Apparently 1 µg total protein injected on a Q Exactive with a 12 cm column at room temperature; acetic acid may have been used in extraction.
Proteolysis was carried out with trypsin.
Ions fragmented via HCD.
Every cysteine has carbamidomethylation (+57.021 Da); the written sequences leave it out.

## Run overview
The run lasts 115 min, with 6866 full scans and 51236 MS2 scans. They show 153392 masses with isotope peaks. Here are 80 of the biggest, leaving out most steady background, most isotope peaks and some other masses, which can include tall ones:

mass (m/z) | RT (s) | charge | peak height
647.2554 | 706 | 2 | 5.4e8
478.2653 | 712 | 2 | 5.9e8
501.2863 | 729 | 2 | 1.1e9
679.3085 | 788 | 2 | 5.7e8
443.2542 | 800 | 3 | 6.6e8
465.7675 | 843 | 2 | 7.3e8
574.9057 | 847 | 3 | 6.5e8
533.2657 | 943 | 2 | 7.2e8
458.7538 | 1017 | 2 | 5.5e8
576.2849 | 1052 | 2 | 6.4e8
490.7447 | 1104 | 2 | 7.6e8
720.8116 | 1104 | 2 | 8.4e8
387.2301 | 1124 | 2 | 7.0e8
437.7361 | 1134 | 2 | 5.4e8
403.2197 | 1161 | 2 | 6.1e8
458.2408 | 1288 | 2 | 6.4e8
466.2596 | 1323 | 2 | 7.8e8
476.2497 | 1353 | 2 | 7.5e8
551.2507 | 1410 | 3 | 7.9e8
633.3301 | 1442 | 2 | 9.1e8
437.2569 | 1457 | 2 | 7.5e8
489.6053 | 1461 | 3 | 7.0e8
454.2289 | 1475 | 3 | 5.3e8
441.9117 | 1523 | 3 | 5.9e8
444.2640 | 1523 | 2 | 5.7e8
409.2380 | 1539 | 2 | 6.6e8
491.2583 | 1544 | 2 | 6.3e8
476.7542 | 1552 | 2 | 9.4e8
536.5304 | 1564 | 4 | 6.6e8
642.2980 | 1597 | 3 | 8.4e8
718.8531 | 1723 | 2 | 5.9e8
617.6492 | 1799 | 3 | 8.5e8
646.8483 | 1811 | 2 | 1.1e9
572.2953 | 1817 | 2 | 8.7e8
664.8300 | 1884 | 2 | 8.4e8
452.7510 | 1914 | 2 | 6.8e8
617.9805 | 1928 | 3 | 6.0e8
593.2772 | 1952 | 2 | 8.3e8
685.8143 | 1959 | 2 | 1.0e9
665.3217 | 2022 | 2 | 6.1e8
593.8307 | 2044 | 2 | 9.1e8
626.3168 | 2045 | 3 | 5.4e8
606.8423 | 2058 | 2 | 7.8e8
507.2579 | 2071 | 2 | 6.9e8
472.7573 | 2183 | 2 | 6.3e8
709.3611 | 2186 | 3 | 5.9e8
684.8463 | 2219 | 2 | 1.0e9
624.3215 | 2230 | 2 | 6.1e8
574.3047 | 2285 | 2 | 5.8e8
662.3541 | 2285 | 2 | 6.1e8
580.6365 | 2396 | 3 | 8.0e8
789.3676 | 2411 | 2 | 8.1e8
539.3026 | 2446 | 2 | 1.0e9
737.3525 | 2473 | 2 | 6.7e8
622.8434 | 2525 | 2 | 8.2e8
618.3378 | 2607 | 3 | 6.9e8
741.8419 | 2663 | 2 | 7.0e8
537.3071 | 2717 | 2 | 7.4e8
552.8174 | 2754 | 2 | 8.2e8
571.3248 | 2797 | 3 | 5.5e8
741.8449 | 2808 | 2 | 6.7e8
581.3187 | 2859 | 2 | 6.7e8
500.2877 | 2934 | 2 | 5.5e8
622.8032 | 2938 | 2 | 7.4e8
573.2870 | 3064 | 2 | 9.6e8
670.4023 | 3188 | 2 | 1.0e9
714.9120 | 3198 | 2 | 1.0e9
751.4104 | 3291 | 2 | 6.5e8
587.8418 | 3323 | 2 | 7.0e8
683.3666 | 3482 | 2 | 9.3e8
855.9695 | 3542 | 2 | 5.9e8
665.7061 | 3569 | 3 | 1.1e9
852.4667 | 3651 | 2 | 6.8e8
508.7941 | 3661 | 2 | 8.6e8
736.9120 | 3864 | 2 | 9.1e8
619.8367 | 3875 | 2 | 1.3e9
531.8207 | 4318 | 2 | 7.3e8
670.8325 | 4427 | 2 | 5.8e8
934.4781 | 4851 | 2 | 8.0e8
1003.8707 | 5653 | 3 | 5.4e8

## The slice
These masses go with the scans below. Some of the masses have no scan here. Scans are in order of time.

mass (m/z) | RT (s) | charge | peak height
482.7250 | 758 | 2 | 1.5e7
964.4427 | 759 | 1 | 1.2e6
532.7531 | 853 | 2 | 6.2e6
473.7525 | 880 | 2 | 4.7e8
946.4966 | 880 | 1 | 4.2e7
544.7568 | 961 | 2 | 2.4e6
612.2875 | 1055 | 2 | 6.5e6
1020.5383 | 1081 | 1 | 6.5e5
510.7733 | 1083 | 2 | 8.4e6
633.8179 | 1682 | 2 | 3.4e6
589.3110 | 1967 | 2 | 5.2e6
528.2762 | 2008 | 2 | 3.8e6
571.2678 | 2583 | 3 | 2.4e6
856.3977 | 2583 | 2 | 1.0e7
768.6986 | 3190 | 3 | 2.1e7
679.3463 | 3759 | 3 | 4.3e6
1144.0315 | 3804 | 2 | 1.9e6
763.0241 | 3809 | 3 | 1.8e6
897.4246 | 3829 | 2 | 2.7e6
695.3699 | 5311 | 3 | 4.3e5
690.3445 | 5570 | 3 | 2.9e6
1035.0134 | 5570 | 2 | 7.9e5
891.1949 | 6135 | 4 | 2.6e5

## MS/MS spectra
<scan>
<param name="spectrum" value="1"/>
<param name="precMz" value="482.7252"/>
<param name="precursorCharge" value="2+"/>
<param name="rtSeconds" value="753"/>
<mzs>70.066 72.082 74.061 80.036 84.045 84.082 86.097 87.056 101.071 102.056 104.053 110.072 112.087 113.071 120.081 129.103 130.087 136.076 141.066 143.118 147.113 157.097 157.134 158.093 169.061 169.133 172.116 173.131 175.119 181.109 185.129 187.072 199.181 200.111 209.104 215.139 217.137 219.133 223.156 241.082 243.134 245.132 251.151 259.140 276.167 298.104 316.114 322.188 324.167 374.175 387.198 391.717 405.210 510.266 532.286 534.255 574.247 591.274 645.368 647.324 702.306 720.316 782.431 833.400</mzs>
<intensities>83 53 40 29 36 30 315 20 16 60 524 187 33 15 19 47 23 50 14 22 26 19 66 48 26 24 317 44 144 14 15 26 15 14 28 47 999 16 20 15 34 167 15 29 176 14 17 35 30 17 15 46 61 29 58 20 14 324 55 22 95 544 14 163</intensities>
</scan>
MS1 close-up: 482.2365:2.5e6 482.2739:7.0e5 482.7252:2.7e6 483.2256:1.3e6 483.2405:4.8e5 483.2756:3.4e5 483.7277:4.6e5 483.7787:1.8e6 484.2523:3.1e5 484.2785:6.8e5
Leading candidate: MLEGEETR
Match probability: 99%
Other candidates: none found
Interpreted peaks:
  74.061 immonium T
  84.045 immonium E-H2O
  86.097 immonium L/I
  102.056 immonium E
  104.053 immonium M
  112.087 immonium R-NH3
  158.093 y1-NH3
  169.061 internal EG-H2O
  175.119 y1
  187.072 internal EG
  215.139 internal LE-CO
  217.137 a2
  243.134 internal LE
  245.132 b2
  259.140 y2-NH3
  276.167 y2
  298.104 internal EGE-H2O
  316.114 internal EGE
  374.175 b3
  387.198 y3-H2O
  405.210 y3
  534.255 y4
  574.247 y5-NH3
  591.274 y5
  702.306 y6-H2O
  720.316 y6
  833.400 y7

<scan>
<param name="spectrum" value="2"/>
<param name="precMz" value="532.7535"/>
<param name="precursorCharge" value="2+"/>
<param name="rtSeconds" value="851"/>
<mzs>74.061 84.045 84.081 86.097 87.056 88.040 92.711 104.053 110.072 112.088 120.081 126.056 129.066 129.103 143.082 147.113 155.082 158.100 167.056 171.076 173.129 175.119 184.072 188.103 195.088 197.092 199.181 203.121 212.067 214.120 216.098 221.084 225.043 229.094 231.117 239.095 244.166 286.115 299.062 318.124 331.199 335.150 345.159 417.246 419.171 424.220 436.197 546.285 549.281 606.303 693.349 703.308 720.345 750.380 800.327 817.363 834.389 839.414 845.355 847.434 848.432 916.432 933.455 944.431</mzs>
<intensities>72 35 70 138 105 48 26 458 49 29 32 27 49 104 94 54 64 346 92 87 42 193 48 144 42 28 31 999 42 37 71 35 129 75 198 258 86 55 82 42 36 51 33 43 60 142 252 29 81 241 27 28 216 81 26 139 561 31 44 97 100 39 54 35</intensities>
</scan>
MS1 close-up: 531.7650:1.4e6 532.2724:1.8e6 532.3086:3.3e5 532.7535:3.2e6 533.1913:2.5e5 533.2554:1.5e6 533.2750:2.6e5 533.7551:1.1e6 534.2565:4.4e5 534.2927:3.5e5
Leading candidate: MVNNGITCR
Match probability: 99%
Other candidates: none found
Interpreted peaks:
  74.061 immonium T
  86.097 immonium L/I
  87.056 immonium N
  104.053 immonium M
  112.088 immonium R-NH3
  175.119 y1
  203.121 a2
  214.120 internal VN
  229.094 internal NN
  231.117 b2
  286.115 internal NNG
  318.124 y2-NH3
  335.150 y2
  345.159 b3
  419.171 y3-NH3
  436.197 y3
  549.281 y4
  606.303 y5
  720.345 y6
  817.363 y7-NH3
  834.389 y7
  916.432 y8-NH3
  933.455 y8

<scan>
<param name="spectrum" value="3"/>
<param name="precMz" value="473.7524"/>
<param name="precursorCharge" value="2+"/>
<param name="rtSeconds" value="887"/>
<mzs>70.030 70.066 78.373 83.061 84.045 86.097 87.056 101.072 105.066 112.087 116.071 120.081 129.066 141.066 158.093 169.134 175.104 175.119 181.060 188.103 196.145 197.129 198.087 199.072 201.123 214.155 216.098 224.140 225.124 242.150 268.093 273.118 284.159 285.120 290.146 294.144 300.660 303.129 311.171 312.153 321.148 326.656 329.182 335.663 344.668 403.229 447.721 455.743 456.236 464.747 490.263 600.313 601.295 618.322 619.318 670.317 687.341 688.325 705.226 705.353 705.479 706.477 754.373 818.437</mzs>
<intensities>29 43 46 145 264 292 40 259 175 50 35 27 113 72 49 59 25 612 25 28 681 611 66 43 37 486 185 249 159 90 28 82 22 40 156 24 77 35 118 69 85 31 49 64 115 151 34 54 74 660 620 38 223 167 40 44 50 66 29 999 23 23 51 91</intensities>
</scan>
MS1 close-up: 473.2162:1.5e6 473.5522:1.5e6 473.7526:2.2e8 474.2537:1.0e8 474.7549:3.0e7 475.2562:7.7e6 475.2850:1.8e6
Leading candidate: QLSQSLDR
Match probability: 99%
Other candidates: none found
Interpreted peaks:
  84.045 immonium Q-NH3
  86.097 immonium L/I
  101.072 a1
  112.087 immonium R-NH3
  158.093 y1-NH3
  175.119 y1
  188.103 internal SQ-CO
  198.087 internal SQ-H2O
  201.123 internal LS
  214.155 a2
  216.098 internal SQ
  224.140 b2-H2O
  225.124 b2-NH3
  242.150 b2
  273.118 y2-NH3
  285.120 internal SQS-H2O
  290.146 y2
  300.660 y5-H2O^2
  303.129 internal SQS
  311.171 b3-H2O
  312.153 b3-NH3
  329.182 b3
  344.668 y6-NH3^2
  403.229 y3
  464.747 precursor-H2O^2
  490.263 y4
  600.313 y5-H2O
  601.295 y5-NH3
  618.322 y5
  687.341 y6-H2O
  688.325 y6-NH3
  705.353 y6
  754.373 b7-H2O
  818.437 y7

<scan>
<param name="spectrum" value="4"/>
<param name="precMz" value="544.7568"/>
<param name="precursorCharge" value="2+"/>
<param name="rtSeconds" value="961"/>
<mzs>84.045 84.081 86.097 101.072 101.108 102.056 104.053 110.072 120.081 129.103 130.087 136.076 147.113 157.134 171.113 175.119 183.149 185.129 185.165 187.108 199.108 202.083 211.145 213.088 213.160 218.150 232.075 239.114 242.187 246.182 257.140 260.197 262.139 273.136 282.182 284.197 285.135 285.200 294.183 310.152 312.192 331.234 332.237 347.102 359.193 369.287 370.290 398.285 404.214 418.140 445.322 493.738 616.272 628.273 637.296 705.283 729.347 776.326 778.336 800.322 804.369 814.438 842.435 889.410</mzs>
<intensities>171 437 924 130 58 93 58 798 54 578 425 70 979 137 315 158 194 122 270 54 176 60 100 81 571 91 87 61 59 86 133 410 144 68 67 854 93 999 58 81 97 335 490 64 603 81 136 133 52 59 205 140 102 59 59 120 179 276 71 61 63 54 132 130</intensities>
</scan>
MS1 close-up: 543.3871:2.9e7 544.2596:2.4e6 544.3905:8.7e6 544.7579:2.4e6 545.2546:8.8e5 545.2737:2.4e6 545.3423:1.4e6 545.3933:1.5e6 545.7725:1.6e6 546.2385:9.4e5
Leading candidate: TPLACADPDK selected as M+1
Match probability: 90%
Other candidates: HFDDAVDAAK 5%
Interpreted peaks for the first candidate:
  84.081 immonium K-NH3
  86.097 immonium L/I
  101.108 immonium K
  129.103 y1-H2O
  130.087 y1-NH3
  147.113 y1
  171.113 a2
  199.108 b2
  262.139 y2
  273.136 y5^2
  282.182 internal PLA
  284.197 a3
  294.183 b3-H2O
  312.192 b3
  347.102 internal CAD
  359.193 y3
  418.140 internal ACAD
  493.738 y9^2
  628.273 internal PLACAD
  705.283 y6
  776.326 y7
  889.410 y8

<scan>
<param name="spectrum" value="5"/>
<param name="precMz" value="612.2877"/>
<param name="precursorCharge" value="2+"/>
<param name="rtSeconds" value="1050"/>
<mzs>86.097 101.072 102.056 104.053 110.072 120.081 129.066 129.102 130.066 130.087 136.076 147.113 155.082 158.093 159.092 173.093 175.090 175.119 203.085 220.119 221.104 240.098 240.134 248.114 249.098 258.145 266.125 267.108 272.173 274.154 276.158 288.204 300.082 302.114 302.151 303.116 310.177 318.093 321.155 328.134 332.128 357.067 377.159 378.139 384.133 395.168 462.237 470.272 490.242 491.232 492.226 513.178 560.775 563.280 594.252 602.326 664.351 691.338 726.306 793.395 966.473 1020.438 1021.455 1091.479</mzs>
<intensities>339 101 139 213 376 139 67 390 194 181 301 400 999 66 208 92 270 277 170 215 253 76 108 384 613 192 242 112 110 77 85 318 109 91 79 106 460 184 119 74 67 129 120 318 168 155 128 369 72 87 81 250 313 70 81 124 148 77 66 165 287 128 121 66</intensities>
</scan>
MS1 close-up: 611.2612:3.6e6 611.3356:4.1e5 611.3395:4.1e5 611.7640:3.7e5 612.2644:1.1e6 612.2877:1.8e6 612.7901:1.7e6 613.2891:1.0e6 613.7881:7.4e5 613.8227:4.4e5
Leading candidate: DSDIEGHPTPR
Match probability: 85%
Other candidates: other 15%
Interpreted peaks:
  86.097 immonium L/I
  102.056 immonium E
  110.072 immonium H
  158.093 y1-NH3
  175.119 y1
  272.173 y2
  300.082 b3-H2O
  318.093 b3
  470.272 y4
  664.351 y6
  793.395 y7

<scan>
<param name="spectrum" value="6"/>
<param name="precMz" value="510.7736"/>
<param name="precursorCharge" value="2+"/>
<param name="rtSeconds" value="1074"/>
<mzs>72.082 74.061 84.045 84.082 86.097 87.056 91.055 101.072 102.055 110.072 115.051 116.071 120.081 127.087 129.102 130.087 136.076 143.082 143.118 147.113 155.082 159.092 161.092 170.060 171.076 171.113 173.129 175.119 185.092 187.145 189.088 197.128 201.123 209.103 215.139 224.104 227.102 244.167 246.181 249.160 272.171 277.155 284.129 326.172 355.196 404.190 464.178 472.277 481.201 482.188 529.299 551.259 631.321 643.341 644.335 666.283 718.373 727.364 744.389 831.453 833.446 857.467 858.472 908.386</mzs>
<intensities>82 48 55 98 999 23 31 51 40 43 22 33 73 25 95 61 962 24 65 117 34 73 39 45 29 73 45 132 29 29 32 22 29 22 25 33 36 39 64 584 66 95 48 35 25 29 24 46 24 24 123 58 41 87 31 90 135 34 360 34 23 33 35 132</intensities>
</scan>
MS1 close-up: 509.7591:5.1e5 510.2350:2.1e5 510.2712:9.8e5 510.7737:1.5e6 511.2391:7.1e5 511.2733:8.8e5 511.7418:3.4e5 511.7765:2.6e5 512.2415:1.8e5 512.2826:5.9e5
Leading candidate: YITNGPEVK
Match probability: 99%
Other candidates: none found
Interpreted peaks:
  72.082 immonium V
  74.061 immonium T
  84.045 immonium E-H2O
  84.082 immonium K-NH3
  86.097 immonium L/I
  87.056 immonium N
  102.055 immonium E
  127.087 internal GP-CO
  129.102 y1-H2O
  130.087 y1-NH3
  136.076 immonium Y
  147.113 y1
  155.082 internal GP
  187.145 internal IT-CO
  197.128 internal IT-H2O
  215.139 internal IT
  227.102 internal PE
  246.181 y2
  249.160 a2
  277.155 b2
  326.172 internal PEV
  472.277 y4
  529.299 y5
  643.341 y6
  727.364 y7-NH3
  744.389 y7
  857.467 y8
  858.472 y8 isotope
Likely co-fragmented peptide: LGGQDFNDR/2 at m/z 511.24, with b2 171.113, y1 175.119, y3 404.190, y4 551.259, y5 666.283, y8 908.386

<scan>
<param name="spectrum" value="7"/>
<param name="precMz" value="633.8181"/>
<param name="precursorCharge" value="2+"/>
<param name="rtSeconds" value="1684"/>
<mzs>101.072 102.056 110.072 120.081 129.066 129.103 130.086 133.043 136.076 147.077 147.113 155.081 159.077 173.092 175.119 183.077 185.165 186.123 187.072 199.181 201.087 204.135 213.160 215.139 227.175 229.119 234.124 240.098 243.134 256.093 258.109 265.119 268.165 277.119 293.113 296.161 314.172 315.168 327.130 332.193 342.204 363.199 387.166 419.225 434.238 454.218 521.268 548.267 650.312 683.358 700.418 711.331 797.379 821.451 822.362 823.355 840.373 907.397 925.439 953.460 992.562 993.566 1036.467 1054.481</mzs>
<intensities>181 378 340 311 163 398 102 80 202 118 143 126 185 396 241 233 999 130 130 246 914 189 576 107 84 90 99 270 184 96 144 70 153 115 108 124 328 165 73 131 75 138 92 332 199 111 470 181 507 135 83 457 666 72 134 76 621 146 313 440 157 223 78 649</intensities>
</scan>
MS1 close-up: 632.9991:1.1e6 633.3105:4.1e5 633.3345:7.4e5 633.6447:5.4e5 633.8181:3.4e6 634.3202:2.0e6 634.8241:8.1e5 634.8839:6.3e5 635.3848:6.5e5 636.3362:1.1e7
Leading candidate: EAIIEYESQGK
Match probability: 99%
Other candidates: none found
Interpreted peaks:
  101.072 immonium Q
  102.056 a1
  129.103 y1-H2O
  130.086 y1-NH3
  136.076 immonium Y
  147.113 y1
  173.092 a2
  183.077 b2-H2O
  186.123 y2-H2O
  201.087 b2
  204.135 y2
  296.161 b3-H2O
  314.172 b3
  315.168 y3-NH3
  332.193 y3
  419.225 y4
  548.267 y5
  711.331 y6
  822.362 y7-H2O
  823.355 y7-NH3
  840.373 y7
  953.460 y8

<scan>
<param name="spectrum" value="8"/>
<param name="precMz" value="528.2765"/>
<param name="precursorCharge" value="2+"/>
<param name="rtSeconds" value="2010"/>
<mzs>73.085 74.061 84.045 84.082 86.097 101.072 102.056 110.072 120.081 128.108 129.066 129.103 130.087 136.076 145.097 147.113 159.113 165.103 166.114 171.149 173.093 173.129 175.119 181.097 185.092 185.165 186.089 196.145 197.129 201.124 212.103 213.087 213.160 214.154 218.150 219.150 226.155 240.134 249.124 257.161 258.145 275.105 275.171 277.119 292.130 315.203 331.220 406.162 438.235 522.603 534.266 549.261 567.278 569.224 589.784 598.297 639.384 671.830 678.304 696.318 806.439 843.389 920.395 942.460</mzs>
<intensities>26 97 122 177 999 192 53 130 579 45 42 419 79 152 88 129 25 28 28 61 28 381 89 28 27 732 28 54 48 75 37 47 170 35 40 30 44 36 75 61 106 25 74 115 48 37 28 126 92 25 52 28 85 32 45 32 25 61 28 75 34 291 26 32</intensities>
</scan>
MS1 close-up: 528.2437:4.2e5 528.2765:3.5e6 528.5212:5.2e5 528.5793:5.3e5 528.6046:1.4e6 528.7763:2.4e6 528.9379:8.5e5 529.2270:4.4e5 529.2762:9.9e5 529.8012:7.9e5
Leading candidate: LVFEEYQK
Match probability: 99%
Other candidates: none found
Interpreted peaks:
  84.045 immonium E-H2O
  84.082 immonium K-NH3
  86.097 immonium L/I
  101.072 immonium Q
  102.056 immonium E
  120.081 immonium F
  129.103 y1-H2O
  130.087 y1-NH3
  136.076 immonium Y
  147.113 y1
  185.165 a2
  213.160 b2
  249.124 internal FE-CO
  257.161 y2-H2O
  258.145 y2-NH3
  275.171 y2
  277.119 internal FE
  292.130 internal YQ
  406.162 internal FEE
  438.235 y3
  567.278 y4
  569.224 internal FEEY
  678.304 y5-H2O
  696.318 y5
  843.389 y6
  942.460 y7

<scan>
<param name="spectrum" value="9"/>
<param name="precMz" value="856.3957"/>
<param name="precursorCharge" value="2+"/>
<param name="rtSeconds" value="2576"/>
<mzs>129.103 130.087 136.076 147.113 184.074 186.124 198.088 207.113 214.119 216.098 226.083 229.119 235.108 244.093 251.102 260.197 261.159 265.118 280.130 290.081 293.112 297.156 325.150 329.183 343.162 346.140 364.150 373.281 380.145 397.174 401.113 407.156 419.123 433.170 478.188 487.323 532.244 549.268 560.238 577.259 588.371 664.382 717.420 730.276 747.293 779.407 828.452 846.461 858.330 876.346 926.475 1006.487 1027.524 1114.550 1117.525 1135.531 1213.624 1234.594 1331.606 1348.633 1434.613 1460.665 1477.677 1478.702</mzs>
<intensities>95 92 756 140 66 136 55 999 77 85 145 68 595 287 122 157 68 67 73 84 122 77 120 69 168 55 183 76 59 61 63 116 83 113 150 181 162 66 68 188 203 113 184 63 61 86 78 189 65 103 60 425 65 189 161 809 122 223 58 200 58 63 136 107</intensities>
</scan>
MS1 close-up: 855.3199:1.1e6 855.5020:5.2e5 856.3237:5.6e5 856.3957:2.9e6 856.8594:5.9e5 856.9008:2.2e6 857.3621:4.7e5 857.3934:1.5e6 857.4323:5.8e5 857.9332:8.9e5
Leading candidate: AYENVECEETNLLK
Match probability: 99%
Other candidates: none found
Interpreted peaks:
  129.103 y1-H2O
  130.087 y1-NH3
  136.076 immonium Y
  147.113 y1
  186.124 internal NV-CO
  198.088 internal TN-H2O
  207.113 a2
  214.119 internal NV
  216.098 internal TN
  226.083 internal EN-H2O
  229.119 internal VE
  235.108 b2
  244.093 internal EN
  260.197 y2
  265.118 internal YE-CO
  290.081 internal EC
  293.112 internal YE
  325.150 internal ENV-H2O
  329.183 internal TNL
  343.162 internal ENV
  346.140 b3-H2O
  364.150 b3
  373.281 y3
  401.113 internal ECE-H2O
  407.156 internal YEN
  419.123 internal ECE
  478.188 b4
  487.323 y4
  549.268 a5
  560.238 b5-NH3
  577.259 b5
  588.371 y5
  717.420 y6
  828.452 y7-H2O
  846.461 y7
  1006.487 y8
  1117.525 y9-H2O
  1135.531 y9
  1234.594 y10
  1331.606 y11-NH3
  1348.633 y11
  1460.665 y12-NH3
  1477.677 y12

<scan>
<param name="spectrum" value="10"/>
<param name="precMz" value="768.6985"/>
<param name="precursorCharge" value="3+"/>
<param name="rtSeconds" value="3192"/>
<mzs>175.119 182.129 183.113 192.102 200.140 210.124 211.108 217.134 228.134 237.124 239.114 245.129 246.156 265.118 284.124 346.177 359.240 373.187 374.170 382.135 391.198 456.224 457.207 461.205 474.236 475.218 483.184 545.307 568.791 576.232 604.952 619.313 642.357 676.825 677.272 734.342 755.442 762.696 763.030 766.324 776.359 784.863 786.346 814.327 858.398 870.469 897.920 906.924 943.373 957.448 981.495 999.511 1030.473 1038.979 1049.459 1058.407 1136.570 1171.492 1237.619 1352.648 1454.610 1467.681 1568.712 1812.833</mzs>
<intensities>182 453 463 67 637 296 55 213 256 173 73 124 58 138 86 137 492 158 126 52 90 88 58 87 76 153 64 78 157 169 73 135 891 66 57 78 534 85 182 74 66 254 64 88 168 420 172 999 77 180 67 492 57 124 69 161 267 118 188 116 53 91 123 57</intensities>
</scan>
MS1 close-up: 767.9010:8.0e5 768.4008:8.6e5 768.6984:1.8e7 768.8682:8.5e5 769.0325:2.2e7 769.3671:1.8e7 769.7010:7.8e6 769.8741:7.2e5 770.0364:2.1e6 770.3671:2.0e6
Leading candidate: QVYTPFTDDTHEDLPADIAR
Match probability: 99%
Other candidates: none found
Interpreted peaks:
  175.119 y1
  200.140 a2
  210.124 b2-H2O
  211.108 b2-NH3
  217.134 internal PF-CO
  228.134 b2
  237.124 internal YT-CO
  239.114 internal TH
  245.129 internal PF
  246.156 y2
  265.118 internal YT
  284.124 internal PAD
  346.177 internal TPF
  359.240 y3
  373.187 b3-H2O
  374.170 b3-NH3
  382.135 internal HED
  391.198 b3
  461.205 internal PFTD
  474.236 b4-H2O
  475.218 b4-NH3
  483.184 internal DTHE
  545.307 y5
  568.791 y10^2
  576.232 internal PFTDD
  619.313 y11^2
  642.357 y6
  676.825 y12^2
  734.342 y13^2
  755.442 y7
  762.696 precursor-H2O^3
  763.030 precursor-NH3^3
  766.324 b13-H2O^2
  784.863 y14^2
  858.398 y15^2
  870.469 y8
  897.920 y16-H2O^2
  906.924 y16^2
  957.448 y17^2
  981.495 y9-H2O
  999.511 y9
  1030.473 y18-NH3^2
  1038.979 y18^2
  1049.459 b9-H2O
  1136.570 y10
  1237.619 y11
  1352.648 y12
  1467.681 y13
  1568.712 y14
  1812.833 y16

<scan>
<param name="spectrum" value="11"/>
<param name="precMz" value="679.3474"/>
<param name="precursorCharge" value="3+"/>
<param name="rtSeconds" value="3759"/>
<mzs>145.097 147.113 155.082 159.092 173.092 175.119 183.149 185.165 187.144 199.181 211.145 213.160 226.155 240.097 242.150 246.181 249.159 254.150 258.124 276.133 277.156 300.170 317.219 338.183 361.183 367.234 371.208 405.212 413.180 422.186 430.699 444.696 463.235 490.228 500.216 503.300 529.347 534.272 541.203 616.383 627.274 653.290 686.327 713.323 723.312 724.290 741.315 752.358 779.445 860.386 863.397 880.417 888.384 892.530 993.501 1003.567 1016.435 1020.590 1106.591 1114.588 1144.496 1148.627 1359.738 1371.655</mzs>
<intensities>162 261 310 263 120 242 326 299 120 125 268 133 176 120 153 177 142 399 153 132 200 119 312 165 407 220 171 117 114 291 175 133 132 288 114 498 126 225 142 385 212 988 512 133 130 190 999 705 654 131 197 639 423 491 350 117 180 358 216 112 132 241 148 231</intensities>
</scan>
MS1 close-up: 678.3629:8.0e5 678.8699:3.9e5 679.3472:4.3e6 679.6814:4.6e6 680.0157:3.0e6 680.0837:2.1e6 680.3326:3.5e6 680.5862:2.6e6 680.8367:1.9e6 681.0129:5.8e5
Leading candidate: VTHSSDNFQQLYLWAVK
Match probability: 99%
Other candidates: none found
Interpreted peaks:
  147.113 y1
  159.092 immonium W
  246.181 y2
  317.219 y3
  338.183 b3
  371.208 internal LWA
  405.212 internal QLY
  413.180 internal THSS
  444.696 b8^2
  463.235 internal YLW
  500.216 b9-NH3^2
  503.300 y4
  534.272 internal YLWA
  616.383 y5
  627.274 b6
  713.323 a7
  723.312 b7-H2O
  724.290 b7-NH3
  741.315 b7
  779.445 y6
  860.386 a8
  888.384 b8
  892.530 y7
  1003.567 y8-NH3
  1016.435 b9
  1020.590 y8
  1144.496 b10

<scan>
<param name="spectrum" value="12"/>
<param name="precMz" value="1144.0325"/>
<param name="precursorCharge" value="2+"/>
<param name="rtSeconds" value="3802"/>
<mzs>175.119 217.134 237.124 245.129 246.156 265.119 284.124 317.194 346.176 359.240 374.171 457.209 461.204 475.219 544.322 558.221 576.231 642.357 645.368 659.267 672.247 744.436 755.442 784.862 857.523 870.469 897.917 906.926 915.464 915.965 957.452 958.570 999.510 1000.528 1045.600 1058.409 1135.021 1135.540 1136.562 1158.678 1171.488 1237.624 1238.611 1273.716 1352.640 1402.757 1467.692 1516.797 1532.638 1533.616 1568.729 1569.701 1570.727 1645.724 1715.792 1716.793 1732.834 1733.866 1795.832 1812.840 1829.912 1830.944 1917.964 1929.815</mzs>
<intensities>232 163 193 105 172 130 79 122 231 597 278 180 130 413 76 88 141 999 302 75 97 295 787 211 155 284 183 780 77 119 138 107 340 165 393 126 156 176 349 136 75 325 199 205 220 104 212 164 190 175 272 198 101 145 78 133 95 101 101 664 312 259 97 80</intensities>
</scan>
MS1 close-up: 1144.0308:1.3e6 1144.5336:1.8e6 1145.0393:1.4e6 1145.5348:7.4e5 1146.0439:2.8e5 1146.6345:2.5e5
Compared with scan 10, this peptide measures about 17.02 Da lighter. The peaks in common include that scan's y10, y11, y12, y14, y14^2, y16, y16^2 and y17^2. Moved by the same mass: that scan's b3 to 374.171.
Leading candidate: [Gln->pyro-Glu]-QVYTPFTDDTHEDLPADIAR
Match probability: 99%
Other candidates: none found
Interpreted peaks:
  175.119 y1
  217.134 internal PF-CO
  237.124 internal YT-CO
  245.129 internal PF
  246.156 y2
  265.119 internal YT
  284.124 internal PAD
  346.176 a3
  359.240 y3
  374.171 b3
  457.209 b4-H2O
  461.204 internal PFTD
  475.219 b4
  576.231 internal PFTDD
  642.357 y6
  755.442 y7
  784.862 y14^2
  870.469 y8
  897.917 y16-H2O^2
  906.926 y16^2
  957.452 y17^2
  999.510 y9
  1135.021 precursor-H2O^2
  1136.562 y10
  1237.624 y11
  1352.640 y12
  1568.729 y14
  1715.792 y15
  1716.793 y15 isotope
  1795.832 y16-NH3
  1812.840 y16

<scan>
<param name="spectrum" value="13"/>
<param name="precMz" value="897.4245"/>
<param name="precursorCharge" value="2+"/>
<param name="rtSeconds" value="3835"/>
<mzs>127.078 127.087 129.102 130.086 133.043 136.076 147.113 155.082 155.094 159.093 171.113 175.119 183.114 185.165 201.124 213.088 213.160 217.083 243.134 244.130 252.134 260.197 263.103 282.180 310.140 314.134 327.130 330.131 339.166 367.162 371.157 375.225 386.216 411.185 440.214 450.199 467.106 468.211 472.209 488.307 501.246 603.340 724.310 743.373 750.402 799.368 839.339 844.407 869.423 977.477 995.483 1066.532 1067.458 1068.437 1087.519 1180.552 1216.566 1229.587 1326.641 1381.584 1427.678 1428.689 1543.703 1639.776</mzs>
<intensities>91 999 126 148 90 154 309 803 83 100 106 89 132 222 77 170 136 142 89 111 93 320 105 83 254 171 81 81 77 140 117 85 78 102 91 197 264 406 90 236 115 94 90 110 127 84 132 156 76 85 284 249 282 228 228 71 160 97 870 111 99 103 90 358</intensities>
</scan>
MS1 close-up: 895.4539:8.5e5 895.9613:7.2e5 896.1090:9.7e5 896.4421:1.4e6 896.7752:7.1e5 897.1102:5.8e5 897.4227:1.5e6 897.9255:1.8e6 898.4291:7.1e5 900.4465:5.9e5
Leading candidate: GPPDTPYAGGMFDLDIK
Match probability: 99%
Other candidates: none found
Interpreted peaks:
  127.087 a2
  129.102 y1-H2O
  130.086 y1-NH3
  136.076 immonium Y
  147.113 y1
  155.082 b2
  213.088 internal PD
  217.083 internal DT
  252.134 b3
  260.197 y2
  263.103 internal FD
  310.140 internal PPD
  314.134 internal PDT
  339.166 a4
  367.162 b4
  375.225 y3
  411.185 internal PPDT
  440.214 a5
  450.199 b5-H2O
  468.211 b5
  488.307 y4
  603.340 y5
  750.402 y6
  799.368 b8
  977.477 y9-H2O
  995.483 y9
  1066.532 y10
  1229.587 y11
  1326.641 y12
  1427.678 y13
  1428.689 y13 isotope
  1639.776 y15

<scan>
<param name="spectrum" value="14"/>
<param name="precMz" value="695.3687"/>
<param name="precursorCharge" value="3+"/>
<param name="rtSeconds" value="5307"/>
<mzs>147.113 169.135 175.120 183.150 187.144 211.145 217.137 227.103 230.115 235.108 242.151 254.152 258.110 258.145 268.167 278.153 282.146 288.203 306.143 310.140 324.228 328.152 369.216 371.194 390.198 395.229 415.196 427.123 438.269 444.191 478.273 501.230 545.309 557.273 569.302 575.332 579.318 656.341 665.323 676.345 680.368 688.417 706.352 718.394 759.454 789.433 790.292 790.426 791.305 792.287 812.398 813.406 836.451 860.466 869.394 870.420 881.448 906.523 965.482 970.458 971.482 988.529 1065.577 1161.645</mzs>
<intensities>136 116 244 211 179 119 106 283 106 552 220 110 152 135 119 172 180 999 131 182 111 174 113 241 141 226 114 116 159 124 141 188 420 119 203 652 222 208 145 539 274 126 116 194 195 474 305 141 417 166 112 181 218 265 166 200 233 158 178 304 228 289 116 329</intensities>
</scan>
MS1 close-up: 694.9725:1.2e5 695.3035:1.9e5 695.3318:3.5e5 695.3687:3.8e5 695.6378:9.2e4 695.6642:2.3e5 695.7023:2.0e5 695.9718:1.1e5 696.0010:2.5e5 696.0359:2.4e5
Leading candidate: LQEWVPETIQALMAADIR
Match probability: 99%
Other candidates: none found
Interpreted peaks:
  175.120 y1
  242.151 b2
  258.110 internal AAD
  288.203 y2
  310.140 internal PET-H2O
  328.152 internal PET
  371.194 b3
  415.196 internal EWV
  444.191 internal QEW
  545.309 y5
  557.273 b4
  656.341 b5
  676.345 y6
  789.433 y7
  860.466 y8
  965.482 b8-H2O
  988.529 y9

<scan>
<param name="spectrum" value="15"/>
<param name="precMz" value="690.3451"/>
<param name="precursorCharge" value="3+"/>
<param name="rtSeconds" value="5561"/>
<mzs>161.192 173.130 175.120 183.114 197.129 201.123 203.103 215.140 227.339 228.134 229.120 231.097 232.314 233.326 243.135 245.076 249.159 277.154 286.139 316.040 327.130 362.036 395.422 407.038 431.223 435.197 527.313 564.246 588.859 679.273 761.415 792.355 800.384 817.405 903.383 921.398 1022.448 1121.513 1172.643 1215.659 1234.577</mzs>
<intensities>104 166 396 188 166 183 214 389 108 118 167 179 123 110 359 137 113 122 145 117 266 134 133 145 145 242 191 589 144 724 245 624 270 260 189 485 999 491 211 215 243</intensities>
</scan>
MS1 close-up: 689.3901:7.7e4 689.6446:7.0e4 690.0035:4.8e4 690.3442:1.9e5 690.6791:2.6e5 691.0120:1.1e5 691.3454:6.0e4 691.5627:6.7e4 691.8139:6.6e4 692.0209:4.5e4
Leading candidate: IENTLTYIVTELDEMER
Match probability: 99%
Other candidates: none found
Interpreted peaks:
  173.130 internal VT-CO
  175.120 y1
  183.114 internal VT-H2O
  201.123 internal VT
  203.103 internal TE-CO
  215.140 a2
  229.120 internal LD
  231.097 internal TE
  243.135 b2
  245.076 internal DE
  249.159 internal YI-CO
  277.154 internal YI
  435.197 y3
  564.246 y4
  679.273 y5
  792.355 y6
  817.405 b7-H2O
  903.383 y7-H2O
  921.398 y7
  1022.448 y8
  1121.513 y9

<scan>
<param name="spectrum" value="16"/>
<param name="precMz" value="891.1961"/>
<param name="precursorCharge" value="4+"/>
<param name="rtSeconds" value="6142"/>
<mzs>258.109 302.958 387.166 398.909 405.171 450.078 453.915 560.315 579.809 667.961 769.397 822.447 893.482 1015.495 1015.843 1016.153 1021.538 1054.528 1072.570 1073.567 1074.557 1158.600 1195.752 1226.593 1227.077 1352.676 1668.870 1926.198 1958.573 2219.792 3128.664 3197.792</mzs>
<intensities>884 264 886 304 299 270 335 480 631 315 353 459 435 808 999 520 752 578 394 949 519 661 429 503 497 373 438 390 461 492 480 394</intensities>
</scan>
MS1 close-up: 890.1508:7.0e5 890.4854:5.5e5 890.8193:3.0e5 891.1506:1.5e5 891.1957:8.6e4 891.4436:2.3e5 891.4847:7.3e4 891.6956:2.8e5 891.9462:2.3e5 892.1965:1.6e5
Leading candidate: EQFISAIAHLMQTDDEFVSQIHQAYVSALNR
Match probability: 90%
Other candidates: none found
Interpreted peaks:
  258.109 b2
  387.166 b3-H2O
  405.171 b3
  560.315 y5
  579.809 y10^2
  822.447 y7
  893.482 y8
  1015.495 y27^3
  1021.538 y9
  1158.600 y10
  1226.593 y21^2
  1352.676 b12-NH3

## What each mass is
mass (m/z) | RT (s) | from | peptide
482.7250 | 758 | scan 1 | MLEGEETR
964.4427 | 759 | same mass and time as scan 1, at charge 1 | MLEGEETR
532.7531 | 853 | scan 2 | MVNNGITCR
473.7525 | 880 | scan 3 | QLSQSLDR
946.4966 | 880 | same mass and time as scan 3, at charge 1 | QLSQSLDR
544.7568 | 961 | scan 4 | TPLACADPDK selected as M+1
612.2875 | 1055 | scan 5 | DSDIEGHPTPR
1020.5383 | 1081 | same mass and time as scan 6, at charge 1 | YITNGPEVK
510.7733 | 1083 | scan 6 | YITNGPEVK
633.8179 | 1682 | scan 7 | EAIIEYESQGK
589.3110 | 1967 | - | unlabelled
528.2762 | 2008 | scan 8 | LVFEEYQK
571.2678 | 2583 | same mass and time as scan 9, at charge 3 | AYENVECEETNLLK
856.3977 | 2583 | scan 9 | AYENVECEETNLLK
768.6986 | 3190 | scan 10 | QVYTPFTDDTHEDLPADIAR
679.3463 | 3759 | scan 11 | VTHSSDNFQQLYLWAVK
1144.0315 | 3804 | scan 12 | [Gln->pyro-Glu]-QVYTPFTDDTHEDLPADIAR
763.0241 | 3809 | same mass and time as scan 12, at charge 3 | [Gln->pyro-Glu]-QVYTPFTDDTHEDLPADIAR
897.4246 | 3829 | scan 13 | GPPDTPYAGGMFDLDIK
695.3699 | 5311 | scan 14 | LQEWVPETIQALMAADIR
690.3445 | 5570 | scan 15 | IENTLTYIVTELDEMER
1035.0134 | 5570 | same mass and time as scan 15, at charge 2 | IENTLTYIVTELDEMER
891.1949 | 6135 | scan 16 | EQFISAIAHLMQTDDEFVSQIHQAYVSALNR